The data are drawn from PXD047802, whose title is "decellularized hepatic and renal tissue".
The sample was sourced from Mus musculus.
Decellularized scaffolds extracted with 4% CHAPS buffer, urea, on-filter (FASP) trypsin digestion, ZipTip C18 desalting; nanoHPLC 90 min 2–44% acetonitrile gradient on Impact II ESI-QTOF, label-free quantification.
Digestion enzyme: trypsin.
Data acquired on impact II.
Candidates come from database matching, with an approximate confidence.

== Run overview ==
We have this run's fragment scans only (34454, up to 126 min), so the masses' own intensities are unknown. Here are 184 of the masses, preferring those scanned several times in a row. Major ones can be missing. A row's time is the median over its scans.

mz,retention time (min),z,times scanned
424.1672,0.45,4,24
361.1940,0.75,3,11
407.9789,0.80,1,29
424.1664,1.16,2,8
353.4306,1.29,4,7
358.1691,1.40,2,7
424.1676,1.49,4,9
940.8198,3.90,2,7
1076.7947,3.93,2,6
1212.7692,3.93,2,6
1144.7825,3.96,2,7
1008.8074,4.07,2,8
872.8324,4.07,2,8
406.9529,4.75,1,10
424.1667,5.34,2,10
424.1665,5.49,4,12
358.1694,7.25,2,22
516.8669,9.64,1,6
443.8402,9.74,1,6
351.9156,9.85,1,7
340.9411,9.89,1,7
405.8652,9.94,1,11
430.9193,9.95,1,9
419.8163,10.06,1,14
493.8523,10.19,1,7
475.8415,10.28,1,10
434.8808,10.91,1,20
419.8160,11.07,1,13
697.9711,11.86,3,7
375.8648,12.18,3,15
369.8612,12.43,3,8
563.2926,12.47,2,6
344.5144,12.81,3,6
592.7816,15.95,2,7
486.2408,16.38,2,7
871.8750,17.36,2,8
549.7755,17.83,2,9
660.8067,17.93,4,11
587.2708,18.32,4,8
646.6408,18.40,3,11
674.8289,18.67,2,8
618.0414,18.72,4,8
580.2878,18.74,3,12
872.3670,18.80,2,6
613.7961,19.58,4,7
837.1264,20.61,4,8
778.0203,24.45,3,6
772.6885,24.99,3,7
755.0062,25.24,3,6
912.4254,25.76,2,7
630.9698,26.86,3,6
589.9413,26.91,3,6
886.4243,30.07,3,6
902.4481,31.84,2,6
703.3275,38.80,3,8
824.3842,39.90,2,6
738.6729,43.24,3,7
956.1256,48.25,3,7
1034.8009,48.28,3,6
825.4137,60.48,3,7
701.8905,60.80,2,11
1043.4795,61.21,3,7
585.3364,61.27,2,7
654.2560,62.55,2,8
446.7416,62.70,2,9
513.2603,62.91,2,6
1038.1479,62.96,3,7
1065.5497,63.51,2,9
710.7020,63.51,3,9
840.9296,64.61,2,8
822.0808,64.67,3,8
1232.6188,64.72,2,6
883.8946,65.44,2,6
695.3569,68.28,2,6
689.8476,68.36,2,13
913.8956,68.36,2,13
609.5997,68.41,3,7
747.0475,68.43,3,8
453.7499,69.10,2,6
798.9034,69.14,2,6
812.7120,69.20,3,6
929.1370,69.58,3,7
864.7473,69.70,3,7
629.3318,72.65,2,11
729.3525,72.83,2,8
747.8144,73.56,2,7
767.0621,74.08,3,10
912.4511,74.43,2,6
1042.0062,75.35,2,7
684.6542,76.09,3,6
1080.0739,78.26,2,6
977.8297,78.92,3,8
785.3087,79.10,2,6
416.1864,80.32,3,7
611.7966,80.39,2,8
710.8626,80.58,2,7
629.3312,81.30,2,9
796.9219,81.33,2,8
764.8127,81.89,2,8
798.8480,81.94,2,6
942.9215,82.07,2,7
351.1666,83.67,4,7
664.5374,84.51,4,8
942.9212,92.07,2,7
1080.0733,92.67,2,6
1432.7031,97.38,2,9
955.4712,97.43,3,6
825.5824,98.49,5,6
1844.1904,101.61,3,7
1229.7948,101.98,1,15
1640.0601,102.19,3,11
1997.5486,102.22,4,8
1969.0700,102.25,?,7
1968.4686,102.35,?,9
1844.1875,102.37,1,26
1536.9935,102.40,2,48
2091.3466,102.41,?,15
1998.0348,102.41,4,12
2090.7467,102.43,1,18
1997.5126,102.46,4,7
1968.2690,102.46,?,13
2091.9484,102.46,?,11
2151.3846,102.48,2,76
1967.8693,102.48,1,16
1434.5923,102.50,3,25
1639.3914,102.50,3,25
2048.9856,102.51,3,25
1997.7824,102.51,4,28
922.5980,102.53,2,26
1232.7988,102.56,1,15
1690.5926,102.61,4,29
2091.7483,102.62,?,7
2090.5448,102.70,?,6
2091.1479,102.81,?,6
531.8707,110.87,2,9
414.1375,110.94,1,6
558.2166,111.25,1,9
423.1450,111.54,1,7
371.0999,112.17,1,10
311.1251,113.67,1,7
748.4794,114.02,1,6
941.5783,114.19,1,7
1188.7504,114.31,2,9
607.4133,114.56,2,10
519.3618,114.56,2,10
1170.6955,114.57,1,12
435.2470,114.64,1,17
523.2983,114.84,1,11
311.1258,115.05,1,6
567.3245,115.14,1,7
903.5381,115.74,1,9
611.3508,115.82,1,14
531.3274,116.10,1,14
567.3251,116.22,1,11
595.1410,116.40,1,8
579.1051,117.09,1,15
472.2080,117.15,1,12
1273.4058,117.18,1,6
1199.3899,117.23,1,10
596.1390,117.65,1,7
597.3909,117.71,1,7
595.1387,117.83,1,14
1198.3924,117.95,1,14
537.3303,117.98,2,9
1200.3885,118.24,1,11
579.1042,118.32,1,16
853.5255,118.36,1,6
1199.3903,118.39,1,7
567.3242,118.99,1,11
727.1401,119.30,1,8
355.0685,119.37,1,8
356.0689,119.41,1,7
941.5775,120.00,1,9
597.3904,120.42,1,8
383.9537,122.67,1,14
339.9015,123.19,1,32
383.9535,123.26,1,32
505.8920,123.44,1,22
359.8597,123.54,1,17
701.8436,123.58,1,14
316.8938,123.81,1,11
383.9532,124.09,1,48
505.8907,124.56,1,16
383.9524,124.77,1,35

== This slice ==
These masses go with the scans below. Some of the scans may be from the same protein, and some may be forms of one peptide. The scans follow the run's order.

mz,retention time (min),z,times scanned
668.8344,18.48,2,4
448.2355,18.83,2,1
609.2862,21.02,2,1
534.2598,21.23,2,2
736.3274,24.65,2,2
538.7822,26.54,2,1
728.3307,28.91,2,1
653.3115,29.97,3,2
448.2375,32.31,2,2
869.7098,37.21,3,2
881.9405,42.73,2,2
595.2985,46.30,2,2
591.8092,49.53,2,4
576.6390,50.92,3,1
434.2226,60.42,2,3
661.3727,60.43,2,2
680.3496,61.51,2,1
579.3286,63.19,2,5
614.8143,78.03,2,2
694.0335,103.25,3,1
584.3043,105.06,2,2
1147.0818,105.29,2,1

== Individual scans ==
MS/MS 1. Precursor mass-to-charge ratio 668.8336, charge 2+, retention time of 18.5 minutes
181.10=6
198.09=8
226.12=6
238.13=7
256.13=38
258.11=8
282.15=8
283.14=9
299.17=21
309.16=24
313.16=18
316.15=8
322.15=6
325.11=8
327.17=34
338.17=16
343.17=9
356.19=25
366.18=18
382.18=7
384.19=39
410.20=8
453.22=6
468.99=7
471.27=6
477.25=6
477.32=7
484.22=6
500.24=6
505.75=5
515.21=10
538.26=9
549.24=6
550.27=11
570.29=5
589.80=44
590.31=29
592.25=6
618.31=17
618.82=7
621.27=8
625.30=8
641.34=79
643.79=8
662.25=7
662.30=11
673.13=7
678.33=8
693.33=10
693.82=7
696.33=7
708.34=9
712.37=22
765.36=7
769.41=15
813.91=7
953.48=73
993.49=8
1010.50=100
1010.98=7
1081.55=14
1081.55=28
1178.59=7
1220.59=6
Top candidate: unidentified

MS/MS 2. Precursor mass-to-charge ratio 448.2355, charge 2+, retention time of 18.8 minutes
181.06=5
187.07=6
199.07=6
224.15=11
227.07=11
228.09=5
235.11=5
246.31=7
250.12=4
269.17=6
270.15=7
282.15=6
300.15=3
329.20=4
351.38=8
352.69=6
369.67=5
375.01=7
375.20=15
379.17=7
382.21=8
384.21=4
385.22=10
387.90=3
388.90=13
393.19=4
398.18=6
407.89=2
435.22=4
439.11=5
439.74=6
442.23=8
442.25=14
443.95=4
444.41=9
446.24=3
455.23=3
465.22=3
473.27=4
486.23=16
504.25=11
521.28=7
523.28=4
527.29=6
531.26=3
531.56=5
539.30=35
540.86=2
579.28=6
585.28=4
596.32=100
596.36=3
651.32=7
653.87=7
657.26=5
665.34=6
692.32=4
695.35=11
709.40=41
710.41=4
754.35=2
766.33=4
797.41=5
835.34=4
Top candidate: GEIGPP(ox)GPR (prob. 35%); alternatively something else (prob. 65%)
Source protein: Collagen alpha-1(V) chain (Col5a1, O88207), if the peptide is right
Fragment matches: b2 at 187.07; y5++ at 270.15; b3-H2O at 282.15; b3 at 300.15; y3 at 329.20; y4 at 442.25; y5 at 539.30; y6-NH3 at 579.28; y6 at 596.32; y7 at 709.40

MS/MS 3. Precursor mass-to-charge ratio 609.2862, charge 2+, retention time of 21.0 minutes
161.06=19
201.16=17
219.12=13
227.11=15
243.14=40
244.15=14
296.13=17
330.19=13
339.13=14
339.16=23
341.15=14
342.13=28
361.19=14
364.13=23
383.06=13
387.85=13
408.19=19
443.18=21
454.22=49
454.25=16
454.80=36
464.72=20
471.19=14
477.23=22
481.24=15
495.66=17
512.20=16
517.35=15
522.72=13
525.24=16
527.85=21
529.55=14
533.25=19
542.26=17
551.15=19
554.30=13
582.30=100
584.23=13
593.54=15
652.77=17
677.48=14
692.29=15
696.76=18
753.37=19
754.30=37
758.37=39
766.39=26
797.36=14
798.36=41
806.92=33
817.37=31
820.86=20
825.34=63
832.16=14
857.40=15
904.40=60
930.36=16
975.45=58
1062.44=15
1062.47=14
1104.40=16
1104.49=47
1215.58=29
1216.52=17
Top candidate: IEASSSTVTEGH (prob. 99%)
Source protein: Basement membrane-specific heparan sulfate proteoglycan core protein (Hspg2, E9PZ16)
Fragment matches: b2 at 243.14; y3 at 342.13; y4 at 443.18; y5 at 542.26; y8 at 817.37; y9 at 904.40; y10 at 975.45; y11 at 1104.49

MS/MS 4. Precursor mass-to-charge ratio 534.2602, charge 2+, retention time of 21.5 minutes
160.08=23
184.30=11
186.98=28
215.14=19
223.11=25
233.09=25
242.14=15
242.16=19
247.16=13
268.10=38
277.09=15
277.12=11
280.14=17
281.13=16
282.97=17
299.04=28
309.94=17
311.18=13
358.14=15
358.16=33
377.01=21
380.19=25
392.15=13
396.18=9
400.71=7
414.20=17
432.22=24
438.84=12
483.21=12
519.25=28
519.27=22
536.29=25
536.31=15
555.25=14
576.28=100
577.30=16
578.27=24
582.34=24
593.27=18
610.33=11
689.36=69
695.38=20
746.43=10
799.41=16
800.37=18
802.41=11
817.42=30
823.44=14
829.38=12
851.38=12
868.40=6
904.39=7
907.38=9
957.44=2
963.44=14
Top candidate: SYQLGSGEAR (prob. 99%)
Source protein: Basement membrane-specific heparan sulfate proteoglycan core protein (Hspg2, E9PZ16)
Fragment matches: a2 at 223.11; b2-H2O at 233.09; y4 at 432.22; y5 at 519.25; y6 at 576.28; y7 at 689.36; y8-H2O at 799.41; y8 at 817.42; y9-NH3 at 963.44

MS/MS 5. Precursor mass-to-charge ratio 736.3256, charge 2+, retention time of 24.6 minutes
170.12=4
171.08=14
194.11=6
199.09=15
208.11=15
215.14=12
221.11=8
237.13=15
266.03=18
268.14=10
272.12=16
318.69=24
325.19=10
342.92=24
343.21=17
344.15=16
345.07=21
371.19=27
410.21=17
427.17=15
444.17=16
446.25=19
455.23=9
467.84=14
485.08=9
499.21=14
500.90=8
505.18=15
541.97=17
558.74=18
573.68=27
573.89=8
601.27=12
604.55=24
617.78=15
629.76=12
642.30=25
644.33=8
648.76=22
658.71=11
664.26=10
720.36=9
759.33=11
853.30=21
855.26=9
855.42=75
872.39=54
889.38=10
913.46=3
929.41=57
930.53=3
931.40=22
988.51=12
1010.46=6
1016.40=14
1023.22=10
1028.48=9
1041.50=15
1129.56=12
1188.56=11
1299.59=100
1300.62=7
Top candidate: GDP(ox)GTVGP(ox)P(ox)GPMGER (prob. 25%); alternatively something else (prob. 75%)
Source protein: Collagen alpha-2(V) chain (Col5a2, Q3U962), if the peptide is right
Fragment matches: P(ox)GT internal at 272.12; P(ox)GTV internal at 371.19; b5 at 444.17; y7 at 759.33; y8 at 872.39; y9 at 929.41; y10-H2O at 1010.46; y10 at 1028.48; y13 at 1299.59

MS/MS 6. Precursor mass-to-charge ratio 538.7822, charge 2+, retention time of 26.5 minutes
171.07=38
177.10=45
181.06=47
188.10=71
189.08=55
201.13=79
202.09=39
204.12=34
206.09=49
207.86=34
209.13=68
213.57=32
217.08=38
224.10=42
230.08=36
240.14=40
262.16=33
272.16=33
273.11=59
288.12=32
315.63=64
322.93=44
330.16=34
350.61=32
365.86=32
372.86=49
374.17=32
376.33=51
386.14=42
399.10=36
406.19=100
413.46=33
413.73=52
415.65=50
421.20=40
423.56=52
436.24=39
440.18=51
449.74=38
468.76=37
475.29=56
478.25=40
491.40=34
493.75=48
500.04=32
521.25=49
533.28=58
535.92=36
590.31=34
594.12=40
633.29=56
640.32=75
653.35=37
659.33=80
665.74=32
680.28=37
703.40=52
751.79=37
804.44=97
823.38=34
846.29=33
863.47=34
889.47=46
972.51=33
Top candidate: SGQTLDTLGGK (prob. 80%); alternatively something else (prob. 20%)
Source protein: Transforming growth factor-beta-induced protein ig-h3 (Tgfbi, P82198), if the peptide is right
Fragment matches: b4 at 374.17; y5 at 475.29; y6 at 590.31; y7 at 703.40; y8 at 804.44; y10-NH3 at 972.51

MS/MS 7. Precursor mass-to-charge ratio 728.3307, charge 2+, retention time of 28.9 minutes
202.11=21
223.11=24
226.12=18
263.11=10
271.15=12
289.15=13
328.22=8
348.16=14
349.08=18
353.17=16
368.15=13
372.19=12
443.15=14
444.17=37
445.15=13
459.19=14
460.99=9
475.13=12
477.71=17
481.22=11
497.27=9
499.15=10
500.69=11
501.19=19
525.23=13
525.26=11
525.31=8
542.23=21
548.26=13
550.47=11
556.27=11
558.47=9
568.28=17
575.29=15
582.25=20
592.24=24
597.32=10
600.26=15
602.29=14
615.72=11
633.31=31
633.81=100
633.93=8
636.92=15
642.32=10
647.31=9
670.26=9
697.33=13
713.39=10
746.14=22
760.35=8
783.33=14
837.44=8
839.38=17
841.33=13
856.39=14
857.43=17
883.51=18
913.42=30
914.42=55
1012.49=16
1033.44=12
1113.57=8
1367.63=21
Top candidate: GDP(ox)GTVGPP(ox)GPMGER (prob. 30%); alternatively something else (prob. 70%)
Source protein: Collagen alpha-2(V) chain (Col5a2, Q3U962), if the peptide is right
Fragment matches: b5 at 444.17; b6-H2O at 525.23; y11-H2O++ at 548.26; b7-H2O at 582.25; b7 at 600.26; y13-H2O++ at 633.31; y13++ at 642.32; y8-NH3 at 839.38; y8 at 856.39; y9 at 913.42; y10 at 1012.49

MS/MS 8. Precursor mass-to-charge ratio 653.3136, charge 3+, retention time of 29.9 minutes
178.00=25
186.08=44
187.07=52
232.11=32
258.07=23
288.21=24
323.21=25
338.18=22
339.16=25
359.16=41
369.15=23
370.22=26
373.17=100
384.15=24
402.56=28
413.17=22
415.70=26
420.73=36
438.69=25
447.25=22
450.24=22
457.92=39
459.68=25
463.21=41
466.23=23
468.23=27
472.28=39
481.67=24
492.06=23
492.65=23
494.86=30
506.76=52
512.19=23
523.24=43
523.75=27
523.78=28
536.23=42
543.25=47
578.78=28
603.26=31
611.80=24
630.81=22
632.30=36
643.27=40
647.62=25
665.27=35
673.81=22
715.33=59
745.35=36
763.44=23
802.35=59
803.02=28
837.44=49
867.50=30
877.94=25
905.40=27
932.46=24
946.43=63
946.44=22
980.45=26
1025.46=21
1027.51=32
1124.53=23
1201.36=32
Top candidate: GEP(ox)GPHGIQGPIGP(ox)P(ox)GEEGK (prob. 30%); alternatively something else (prob. 70%)
Source protein: Collagen alpha-2(V) chain (Col5a2, Q3U962), if the peptide is right
Fragment matches: b2 at 187.07; y7++ at 373.17; y10++ at 506.76; b12++ at 578.78; y6 at 632.30; y7 at 745.35; y8 at 802.35; b10 at 946.44; b11-H2O at 1025.46

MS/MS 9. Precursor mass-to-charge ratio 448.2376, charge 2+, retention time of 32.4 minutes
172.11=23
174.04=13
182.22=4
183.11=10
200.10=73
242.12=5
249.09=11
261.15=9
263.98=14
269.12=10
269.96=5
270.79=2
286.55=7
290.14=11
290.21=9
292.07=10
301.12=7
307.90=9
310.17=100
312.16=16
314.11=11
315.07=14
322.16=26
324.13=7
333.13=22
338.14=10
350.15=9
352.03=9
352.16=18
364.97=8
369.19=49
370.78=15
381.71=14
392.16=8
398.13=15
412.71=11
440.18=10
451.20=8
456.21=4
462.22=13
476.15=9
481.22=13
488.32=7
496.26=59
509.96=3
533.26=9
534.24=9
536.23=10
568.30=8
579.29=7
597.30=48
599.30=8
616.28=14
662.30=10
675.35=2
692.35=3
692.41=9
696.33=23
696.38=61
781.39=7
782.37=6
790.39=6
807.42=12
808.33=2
Top candidate: AQVTWYK (prob. 90%)
Source protein: Basement membrane-specific heparan sulfate proteoglycan core protein (Hspg2, E9PZ16)
Fragment matches: a2 at 172.11; b2 at 200.10; y4-H2O++ at 290.14; y2 at 310.17; WY internal at 350.15; TWY internal at 451.20; y3 at 496.26; y4-H2O at 579.29; y4 at 597.30; y5 at 696.38; y6-NH3 at 807.42

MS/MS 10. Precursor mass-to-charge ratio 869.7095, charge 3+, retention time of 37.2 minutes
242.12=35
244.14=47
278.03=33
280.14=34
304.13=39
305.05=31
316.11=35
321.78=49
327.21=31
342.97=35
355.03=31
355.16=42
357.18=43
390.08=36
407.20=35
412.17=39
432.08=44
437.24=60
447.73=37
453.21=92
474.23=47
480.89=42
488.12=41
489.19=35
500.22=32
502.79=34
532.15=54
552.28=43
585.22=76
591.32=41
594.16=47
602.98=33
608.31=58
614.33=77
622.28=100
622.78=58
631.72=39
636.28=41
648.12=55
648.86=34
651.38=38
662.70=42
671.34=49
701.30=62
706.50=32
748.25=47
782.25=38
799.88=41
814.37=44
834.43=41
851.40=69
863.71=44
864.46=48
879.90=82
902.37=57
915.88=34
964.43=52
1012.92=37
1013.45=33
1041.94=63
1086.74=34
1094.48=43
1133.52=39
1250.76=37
Top candidate: GDP(ox)GPSGPP(ox)GIP(ox)GDDGERGDDGEVGPR (prob. 30%); alternatively something else (prob. 70%)
Source protein: Collagen alpha-1(V) chain (Col5a1, O88207), if the peptide is right
Fragment matches: y6 at 614.33; y12++ at 622.28; parent-H2O+++ at 863.71; b11 at 964.43

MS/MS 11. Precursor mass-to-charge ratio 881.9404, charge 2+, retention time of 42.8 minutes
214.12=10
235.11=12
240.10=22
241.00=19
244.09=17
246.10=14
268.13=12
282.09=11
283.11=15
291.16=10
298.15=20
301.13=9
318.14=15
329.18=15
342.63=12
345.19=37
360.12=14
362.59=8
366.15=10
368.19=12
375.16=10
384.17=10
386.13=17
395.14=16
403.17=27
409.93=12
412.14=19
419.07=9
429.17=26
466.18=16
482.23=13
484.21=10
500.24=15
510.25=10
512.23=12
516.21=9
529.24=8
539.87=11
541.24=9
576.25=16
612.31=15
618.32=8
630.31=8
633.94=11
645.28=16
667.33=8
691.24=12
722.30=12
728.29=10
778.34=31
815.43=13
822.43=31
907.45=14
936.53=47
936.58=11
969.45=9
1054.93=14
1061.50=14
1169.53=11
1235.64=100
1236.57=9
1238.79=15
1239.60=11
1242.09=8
Top candidate: AGDQGVP(ox)GEP(ox)GAVGPLGPR (prob. 30%); alternatively AGDQGVP(ox)GEPGAVGPLGP(ox)R (prob. 10%); alternatively something else (prob. 60%)
The peaks do not settle the modification site.
Source protein: Collagen alpha-2(V) chain (Col5a2, Q3U962), if the peptide is right
Fragment matches (first sequence): b5-NH3 at 412.14; b5 at 429.17; y13++ at 618.32; y10 at 936.53; y13 at 1235.64

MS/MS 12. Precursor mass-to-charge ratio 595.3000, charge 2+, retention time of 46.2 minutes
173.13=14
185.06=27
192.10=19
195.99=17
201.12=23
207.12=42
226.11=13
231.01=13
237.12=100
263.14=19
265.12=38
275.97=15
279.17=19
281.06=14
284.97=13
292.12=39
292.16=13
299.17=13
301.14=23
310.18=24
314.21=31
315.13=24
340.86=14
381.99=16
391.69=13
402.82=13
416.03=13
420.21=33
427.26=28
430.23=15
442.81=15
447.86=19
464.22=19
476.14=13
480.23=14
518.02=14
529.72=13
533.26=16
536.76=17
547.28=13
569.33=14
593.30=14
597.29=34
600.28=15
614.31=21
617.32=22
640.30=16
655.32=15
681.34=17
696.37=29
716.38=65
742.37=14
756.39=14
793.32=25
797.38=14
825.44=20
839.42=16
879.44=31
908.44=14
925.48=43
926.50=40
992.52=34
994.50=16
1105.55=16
Top candidate: TYTQVTWYK (prob. 95%)
Source protein: Basement membrane-specific heparan sulfate proteoglycan core protein (Hspg2, E9PZ16)
Fragment matches: a2 at 237.12; b2 at 265.12; y2 at 310.18; TQVT internal at 430.23; b5 at 593.30; y4 at 597.29; y5 at 696.37; y7-NH3 at 908.44; y7 at 925.48

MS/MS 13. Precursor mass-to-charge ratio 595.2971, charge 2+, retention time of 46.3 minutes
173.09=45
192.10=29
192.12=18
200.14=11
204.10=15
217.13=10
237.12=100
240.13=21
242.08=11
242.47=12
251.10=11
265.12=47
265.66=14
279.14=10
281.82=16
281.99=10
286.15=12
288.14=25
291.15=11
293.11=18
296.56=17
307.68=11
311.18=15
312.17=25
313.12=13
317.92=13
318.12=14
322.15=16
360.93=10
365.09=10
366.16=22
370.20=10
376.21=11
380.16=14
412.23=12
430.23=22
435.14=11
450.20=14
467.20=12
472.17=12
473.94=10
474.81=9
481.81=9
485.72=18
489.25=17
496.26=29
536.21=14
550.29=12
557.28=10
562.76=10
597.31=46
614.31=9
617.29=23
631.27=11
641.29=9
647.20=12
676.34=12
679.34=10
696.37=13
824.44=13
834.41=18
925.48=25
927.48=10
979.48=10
The same precursor as scan 12 and at about the same time. The peaks in common include scan 12's b2, y4, y5 and y7.
Top candidate: TYTQVTWYK (prob. 99%)
Source protein: Basement membrane-specific heparan sulfate proteoglycan core protein (Hspg2, E9PZ16)
Fragment matches: a2 at 237.12; b2 at 265.12; y3 at 496.26; y4 at 597.31; b6-H2O at 676.34; y5-NH3 at 679.34; y5 at 696.37; y6 at 824.44; y7 at 925.48

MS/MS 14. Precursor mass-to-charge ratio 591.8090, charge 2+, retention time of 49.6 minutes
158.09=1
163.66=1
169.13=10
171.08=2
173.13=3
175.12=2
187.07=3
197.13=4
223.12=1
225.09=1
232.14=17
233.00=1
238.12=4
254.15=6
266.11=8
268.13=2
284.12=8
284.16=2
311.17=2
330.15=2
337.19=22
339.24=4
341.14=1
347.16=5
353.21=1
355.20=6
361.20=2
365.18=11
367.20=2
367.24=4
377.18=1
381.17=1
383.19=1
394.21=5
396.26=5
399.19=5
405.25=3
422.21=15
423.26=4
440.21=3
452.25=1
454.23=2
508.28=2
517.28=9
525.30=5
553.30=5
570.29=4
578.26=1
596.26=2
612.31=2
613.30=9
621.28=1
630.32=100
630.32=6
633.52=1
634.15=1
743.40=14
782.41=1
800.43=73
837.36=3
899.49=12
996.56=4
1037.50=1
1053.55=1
Top candidate: unknown

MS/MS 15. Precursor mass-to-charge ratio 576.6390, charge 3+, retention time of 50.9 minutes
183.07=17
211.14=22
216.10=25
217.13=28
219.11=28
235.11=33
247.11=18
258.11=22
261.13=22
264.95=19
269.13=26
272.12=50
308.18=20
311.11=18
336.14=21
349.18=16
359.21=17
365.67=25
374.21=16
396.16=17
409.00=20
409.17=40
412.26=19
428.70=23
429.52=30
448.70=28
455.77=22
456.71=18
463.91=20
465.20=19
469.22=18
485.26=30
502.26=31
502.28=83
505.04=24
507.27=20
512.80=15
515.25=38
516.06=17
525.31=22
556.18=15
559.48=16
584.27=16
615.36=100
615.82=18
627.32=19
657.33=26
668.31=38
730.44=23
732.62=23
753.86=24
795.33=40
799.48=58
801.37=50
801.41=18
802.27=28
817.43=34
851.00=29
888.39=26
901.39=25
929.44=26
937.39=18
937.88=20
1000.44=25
Top candidate: VSAQESQAQAILQQAR (prob. 85%); alternatively something else (prob. 15%)
Source protein: Collagen alpha-1(V) chain (Col5a1, O88207)
Fragment matches: y5++ at 308.18; y3 at 374.21; y4 at 502.28; b5 at 515.25; b6-H2O at 584.27; y5 at 615.36; y7 at 799.48; b8 at 801.37; b9 at 929.44

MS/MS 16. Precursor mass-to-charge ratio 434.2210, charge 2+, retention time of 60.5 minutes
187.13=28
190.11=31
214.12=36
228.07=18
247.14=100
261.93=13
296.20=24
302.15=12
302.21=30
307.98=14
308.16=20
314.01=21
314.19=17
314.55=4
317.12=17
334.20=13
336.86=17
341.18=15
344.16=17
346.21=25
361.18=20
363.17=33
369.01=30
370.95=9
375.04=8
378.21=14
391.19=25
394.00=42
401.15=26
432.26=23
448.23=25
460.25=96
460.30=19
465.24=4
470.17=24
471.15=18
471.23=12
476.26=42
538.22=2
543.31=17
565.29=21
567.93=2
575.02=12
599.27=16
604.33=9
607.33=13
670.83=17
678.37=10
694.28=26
Top candidate: FVVNFQN (prob. 80%); alternatively something else (prob. 20%)
Source protein: Galectin-9 (Lgals9, O08573), if the peptide is right
Fragment matches: b2 at 247.14; b3 at 346.21; b4 at 460.25; b5 at 607.33

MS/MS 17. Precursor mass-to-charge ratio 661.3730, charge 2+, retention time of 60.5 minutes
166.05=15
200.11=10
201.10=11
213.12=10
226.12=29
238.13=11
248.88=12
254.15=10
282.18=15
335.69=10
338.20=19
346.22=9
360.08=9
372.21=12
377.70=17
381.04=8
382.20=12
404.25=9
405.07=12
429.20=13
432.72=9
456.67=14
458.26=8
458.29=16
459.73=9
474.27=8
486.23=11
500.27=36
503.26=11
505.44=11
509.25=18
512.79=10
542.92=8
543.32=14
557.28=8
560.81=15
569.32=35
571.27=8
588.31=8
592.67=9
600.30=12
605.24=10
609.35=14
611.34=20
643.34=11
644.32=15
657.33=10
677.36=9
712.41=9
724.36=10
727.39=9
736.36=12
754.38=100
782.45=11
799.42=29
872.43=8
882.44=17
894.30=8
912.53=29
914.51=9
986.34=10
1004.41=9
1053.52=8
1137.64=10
Top candidate: ALPQISTPPEIR (prob. 90%)
Source protein: Basement membrane-specific heparan sulfate proteoglycan core protein (Hspg2, E9PZ16)
Fragment matches: b3 at 282.18; y10-NH3++ at 560.81; y10++ at 569.32; y5 at 611.34; y6 at 712.41; y7 at 799.42; y8 at 912.53; y10 at 1137.64

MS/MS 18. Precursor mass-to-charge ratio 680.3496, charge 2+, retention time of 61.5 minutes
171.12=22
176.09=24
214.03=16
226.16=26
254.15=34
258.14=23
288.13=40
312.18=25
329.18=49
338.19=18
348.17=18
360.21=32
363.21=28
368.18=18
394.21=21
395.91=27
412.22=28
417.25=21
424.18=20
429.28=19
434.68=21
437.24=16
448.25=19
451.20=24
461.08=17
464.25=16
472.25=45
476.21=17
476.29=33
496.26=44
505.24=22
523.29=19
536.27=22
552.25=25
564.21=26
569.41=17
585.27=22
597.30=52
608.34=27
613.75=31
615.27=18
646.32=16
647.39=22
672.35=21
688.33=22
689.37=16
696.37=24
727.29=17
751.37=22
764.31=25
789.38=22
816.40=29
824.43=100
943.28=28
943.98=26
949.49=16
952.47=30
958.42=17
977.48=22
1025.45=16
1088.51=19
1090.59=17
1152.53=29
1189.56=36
Top candidate: GLTYTQVTWYK (prob. 45%); alternatively something else (prob. 55%)
Source protein: Basement membrane-specific heparan sulfate proteoglycan core protein (Hspg2, E9PZ16), if the peptide is right
Fragment matches: b3-H2O at 254.15; y3 at 496.26; b5 at 536.27; y4 at 597.30; b6-H2O at 646.32; y5 at 696.37; y6 at 824.43

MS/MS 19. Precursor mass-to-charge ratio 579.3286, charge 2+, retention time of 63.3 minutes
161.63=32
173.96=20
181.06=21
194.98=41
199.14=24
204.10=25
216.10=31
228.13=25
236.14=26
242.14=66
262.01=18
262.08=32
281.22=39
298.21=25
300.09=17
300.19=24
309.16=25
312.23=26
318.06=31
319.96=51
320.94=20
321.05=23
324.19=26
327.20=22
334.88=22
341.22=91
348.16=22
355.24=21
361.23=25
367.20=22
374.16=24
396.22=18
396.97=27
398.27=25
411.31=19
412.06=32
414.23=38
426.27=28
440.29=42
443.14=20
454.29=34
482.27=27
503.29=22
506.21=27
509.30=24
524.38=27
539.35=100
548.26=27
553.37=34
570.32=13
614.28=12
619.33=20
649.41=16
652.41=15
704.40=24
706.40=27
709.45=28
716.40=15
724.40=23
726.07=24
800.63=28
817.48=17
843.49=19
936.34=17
Top candidate: IQVVVLSASGAN (prob. 45%); alternatively something else (prob. 55%)
Source protein: Basement membrane-specific heparan sulfate proteoglycan core protein (Hspg2, E9PZ16), if the peptide is right
Fragment matches: y2 at 204.10; b3-NH3 at 324.19; b3 at 341.22; y4 at 348.16; b4 at 440.29; b5 at 539.35; parent-H2O++ at 570.32

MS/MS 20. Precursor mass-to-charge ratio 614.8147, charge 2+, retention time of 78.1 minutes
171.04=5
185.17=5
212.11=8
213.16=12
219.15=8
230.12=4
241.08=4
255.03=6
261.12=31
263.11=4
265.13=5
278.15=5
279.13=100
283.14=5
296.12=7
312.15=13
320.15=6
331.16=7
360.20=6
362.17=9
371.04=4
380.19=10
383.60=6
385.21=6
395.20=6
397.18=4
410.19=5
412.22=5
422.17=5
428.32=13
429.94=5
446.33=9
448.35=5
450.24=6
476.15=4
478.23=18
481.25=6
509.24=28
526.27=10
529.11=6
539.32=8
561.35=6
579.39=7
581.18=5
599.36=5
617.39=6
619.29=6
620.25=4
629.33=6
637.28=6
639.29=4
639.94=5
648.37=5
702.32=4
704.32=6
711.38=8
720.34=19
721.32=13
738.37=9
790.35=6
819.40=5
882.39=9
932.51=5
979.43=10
Top candidate: VIPYFTQTPY (prob. 40%); alternatively something else (prob. 60%)
Source protein: Basement membrane-specific heparan sulfate proteoglycan core protein (Hspg2, E9PZ16), if the peptide is right
Fragment matches: a2 at 185.17; b2 at 213.16; y2-H2O at 261.12; y2 at 279.13; TQT internal at 331.16; y3-H2O at 362.17; y3 at 380.19; FTQT internal at 478.23; PYFT internal at 509.24

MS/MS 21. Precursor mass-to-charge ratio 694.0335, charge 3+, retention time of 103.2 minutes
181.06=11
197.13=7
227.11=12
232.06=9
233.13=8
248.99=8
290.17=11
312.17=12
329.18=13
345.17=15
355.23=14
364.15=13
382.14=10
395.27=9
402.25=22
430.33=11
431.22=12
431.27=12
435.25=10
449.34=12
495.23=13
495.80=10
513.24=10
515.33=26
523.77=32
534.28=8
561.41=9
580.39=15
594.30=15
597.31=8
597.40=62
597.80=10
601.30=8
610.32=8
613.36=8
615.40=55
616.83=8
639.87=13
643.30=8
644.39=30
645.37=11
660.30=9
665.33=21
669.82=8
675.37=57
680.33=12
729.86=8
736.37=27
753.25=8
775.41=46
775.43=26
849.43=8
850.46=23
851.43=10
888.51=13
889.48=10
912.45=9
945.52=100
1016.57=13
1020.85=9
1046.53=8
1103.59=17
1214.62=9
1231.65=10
Top candidate: FSM(ox)LVAAIQSAGLMEILNR (prob. 99%)
Source protein: Transforming growth factor-beta-induced protein ig-h3 (Tgfbi, P82198)
Fragment matches: LVAA internal at 355.23; b3 at 382.14; y3 at 402.25; b4 at 495.23; y4 at 515.33; b5 at 594.30; b6 at 665.33; b7 at 736.37; y6 at 775.41; y7 at 888.51; y8 at 945.52; y9 at 1016.57; b10-H2O at 1046.53; y10 at 1103.59; y11-NH3 at 1214.62; y11 at 1231.65

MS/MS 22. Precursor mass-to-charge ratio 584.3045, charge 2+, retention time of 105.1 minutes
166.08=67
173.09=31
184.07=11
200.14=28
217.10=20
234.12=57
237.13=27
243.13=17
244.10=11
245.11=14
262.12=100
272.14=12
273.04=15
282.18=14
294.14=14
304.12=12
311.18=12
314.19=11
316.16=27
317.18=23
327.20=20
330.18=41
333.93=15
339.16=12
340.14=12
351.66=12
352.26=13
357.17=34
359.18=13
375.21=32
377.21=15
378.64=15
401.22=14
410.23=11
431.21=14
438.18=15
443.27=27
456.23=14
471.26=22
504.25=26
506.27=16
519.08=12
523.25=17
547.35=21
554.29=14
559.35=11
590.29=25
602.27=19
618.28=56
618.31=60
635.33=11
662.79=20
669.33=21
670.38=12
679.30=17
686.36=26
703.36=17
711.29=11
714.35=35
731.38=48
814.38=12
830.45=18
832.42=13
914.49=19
Top candidate: NFLENLVTAF (prob. 99%)
Source protein: Collagen alpha-1(XIV) chain (Col14a1, Q80X19)
Fragment matches: y1 at 166.08; a2 at 234.12; y2 at 237.13; b2 at 262.12; b3 at 375.21; b4 at 504.25; b5 at 618.28; b6-NH3 at 714.35; b6 at 731.38; b7 at 830.45; b8-NH3 at 914.49

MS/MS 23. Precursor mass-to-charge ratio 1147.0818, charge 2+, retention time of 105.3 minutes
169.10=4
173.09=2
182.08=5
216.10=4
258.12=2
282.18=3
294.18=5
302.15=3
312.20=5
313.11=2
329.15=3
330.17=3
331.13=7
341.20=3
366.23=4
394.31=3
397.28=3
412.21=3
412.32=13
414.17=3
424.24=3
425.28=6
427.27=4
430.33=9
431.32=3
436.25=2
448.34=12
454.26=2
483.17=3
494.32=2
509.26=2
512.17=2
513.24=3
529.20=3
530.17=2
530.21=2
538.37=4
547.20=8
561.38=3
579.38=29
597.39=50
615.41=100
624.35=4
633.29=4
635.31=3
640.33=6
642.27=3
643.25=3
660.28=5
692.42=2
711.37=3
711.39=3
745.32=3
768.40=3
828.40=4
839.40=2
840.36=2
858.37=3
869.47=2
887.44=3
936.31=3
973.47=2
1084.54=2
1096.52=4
Top candidate: SENTDIPTLLIPAITAADAGFY (prob. 90%)
Source protein: Basement membrane-specific heparan sulfate proteoglycan core protein (Hspg2, E9PZ16)
Fragment matches: y1 at 182.08; b3-H2O at 313.11; y2 at 329.15; b3 at 331.13; b4-H2O at 414.17; b5-H2O at 529.20; b5-NH3 at 530.17; b5 at 547.20; b6-H2O at 642.27; b6-NH3 at 643.25; b6 at 660.28; b8-H2O at 840.36; b8 at 858.37; b10 at 1084.54; y11 at 1096.52

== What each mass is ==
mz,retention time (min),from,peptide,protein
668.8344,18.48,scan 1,unknown,-
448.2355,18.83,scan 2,GEIGPP(ox)GPR (only a guess),"Col5a1, if the peptide is right"
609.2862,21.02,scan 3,IEASSSTVTEGH,Hspg2
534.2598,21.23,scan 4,SYQLGSGEAR,Hspg2
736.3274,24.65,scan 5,GDP(ox)GTVGP(ox)P(ox)GPMGER (only a guess),"Col5a2, if the peptide is right"
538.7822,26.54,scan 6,SGQTLDTLGGK (uncertain),"Tgfbi, if the peptide is right"
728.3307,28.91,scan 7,GDP(ox)GTVGPP(ox)GPMGER (only a guess),"Col5a2, if the peptide is right"
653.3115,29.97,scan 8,GEP(ox)GPHGIQGPIGP(ox)P(ox)GEEGK (only a guess),"Col5a2, if the peptide is right"
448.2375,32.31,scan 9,AQVTWYK,Hspg2
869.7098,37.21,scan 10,GDP(ox)GPSGPP(ox)GIP(ox)GDDGERGDDGEVGPR (only a guess),"Col5a1, if the peptide is right"
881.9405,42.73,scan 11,AGDQGVP(ox)GEP(ox)GAVGPLGPR (only a guess),"Col5a2, if the peptide is right"
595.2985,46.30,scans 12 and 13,TYTQVTWYK,Hspg2
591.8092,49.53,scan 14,unknown,-
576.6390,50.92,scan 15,VSAQESQAQAILQQAR,Col5a1
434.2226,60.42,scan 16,FVVNFQN (uncertain),"Lgals9, if the peptide is right"
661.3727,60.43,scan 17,ALPQISTPPEIR,Hspg2
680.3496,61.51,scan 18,GLTYTQVTWYK (only a guess),"Hspg2, if the peptide is right"
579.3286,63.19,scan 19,IQVVVLSASGAN (only a guess),"Hspg2, if the peptide is right"
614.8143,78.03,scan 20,VIPYFTQTPY (only a guess),"Hspg2, if the peptide is right"
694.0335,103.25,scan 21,FSM(ox)LVAAIQSAGLMEILNR,Tgfbi
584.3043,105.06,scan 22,NFLENLVTAF,Col14a1
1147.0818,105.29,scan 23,SENTDIPTLLIPAITAADAGFY,Hspg2

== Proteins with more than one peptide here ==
- Scans 3, 4, 9, 12, 13, 17 and 23: 6 peptides of Basement membrane-specific heparan sulfate proteoglycan core protein (Hspg2, E9PZ16). These scans cover residues 2001-2022, 2077-2085, 2249-2260, 2274-2280, 3570-3581 and 4264-4273 of its 4383 residues. Scans 18, 19 and 20 may belong here too.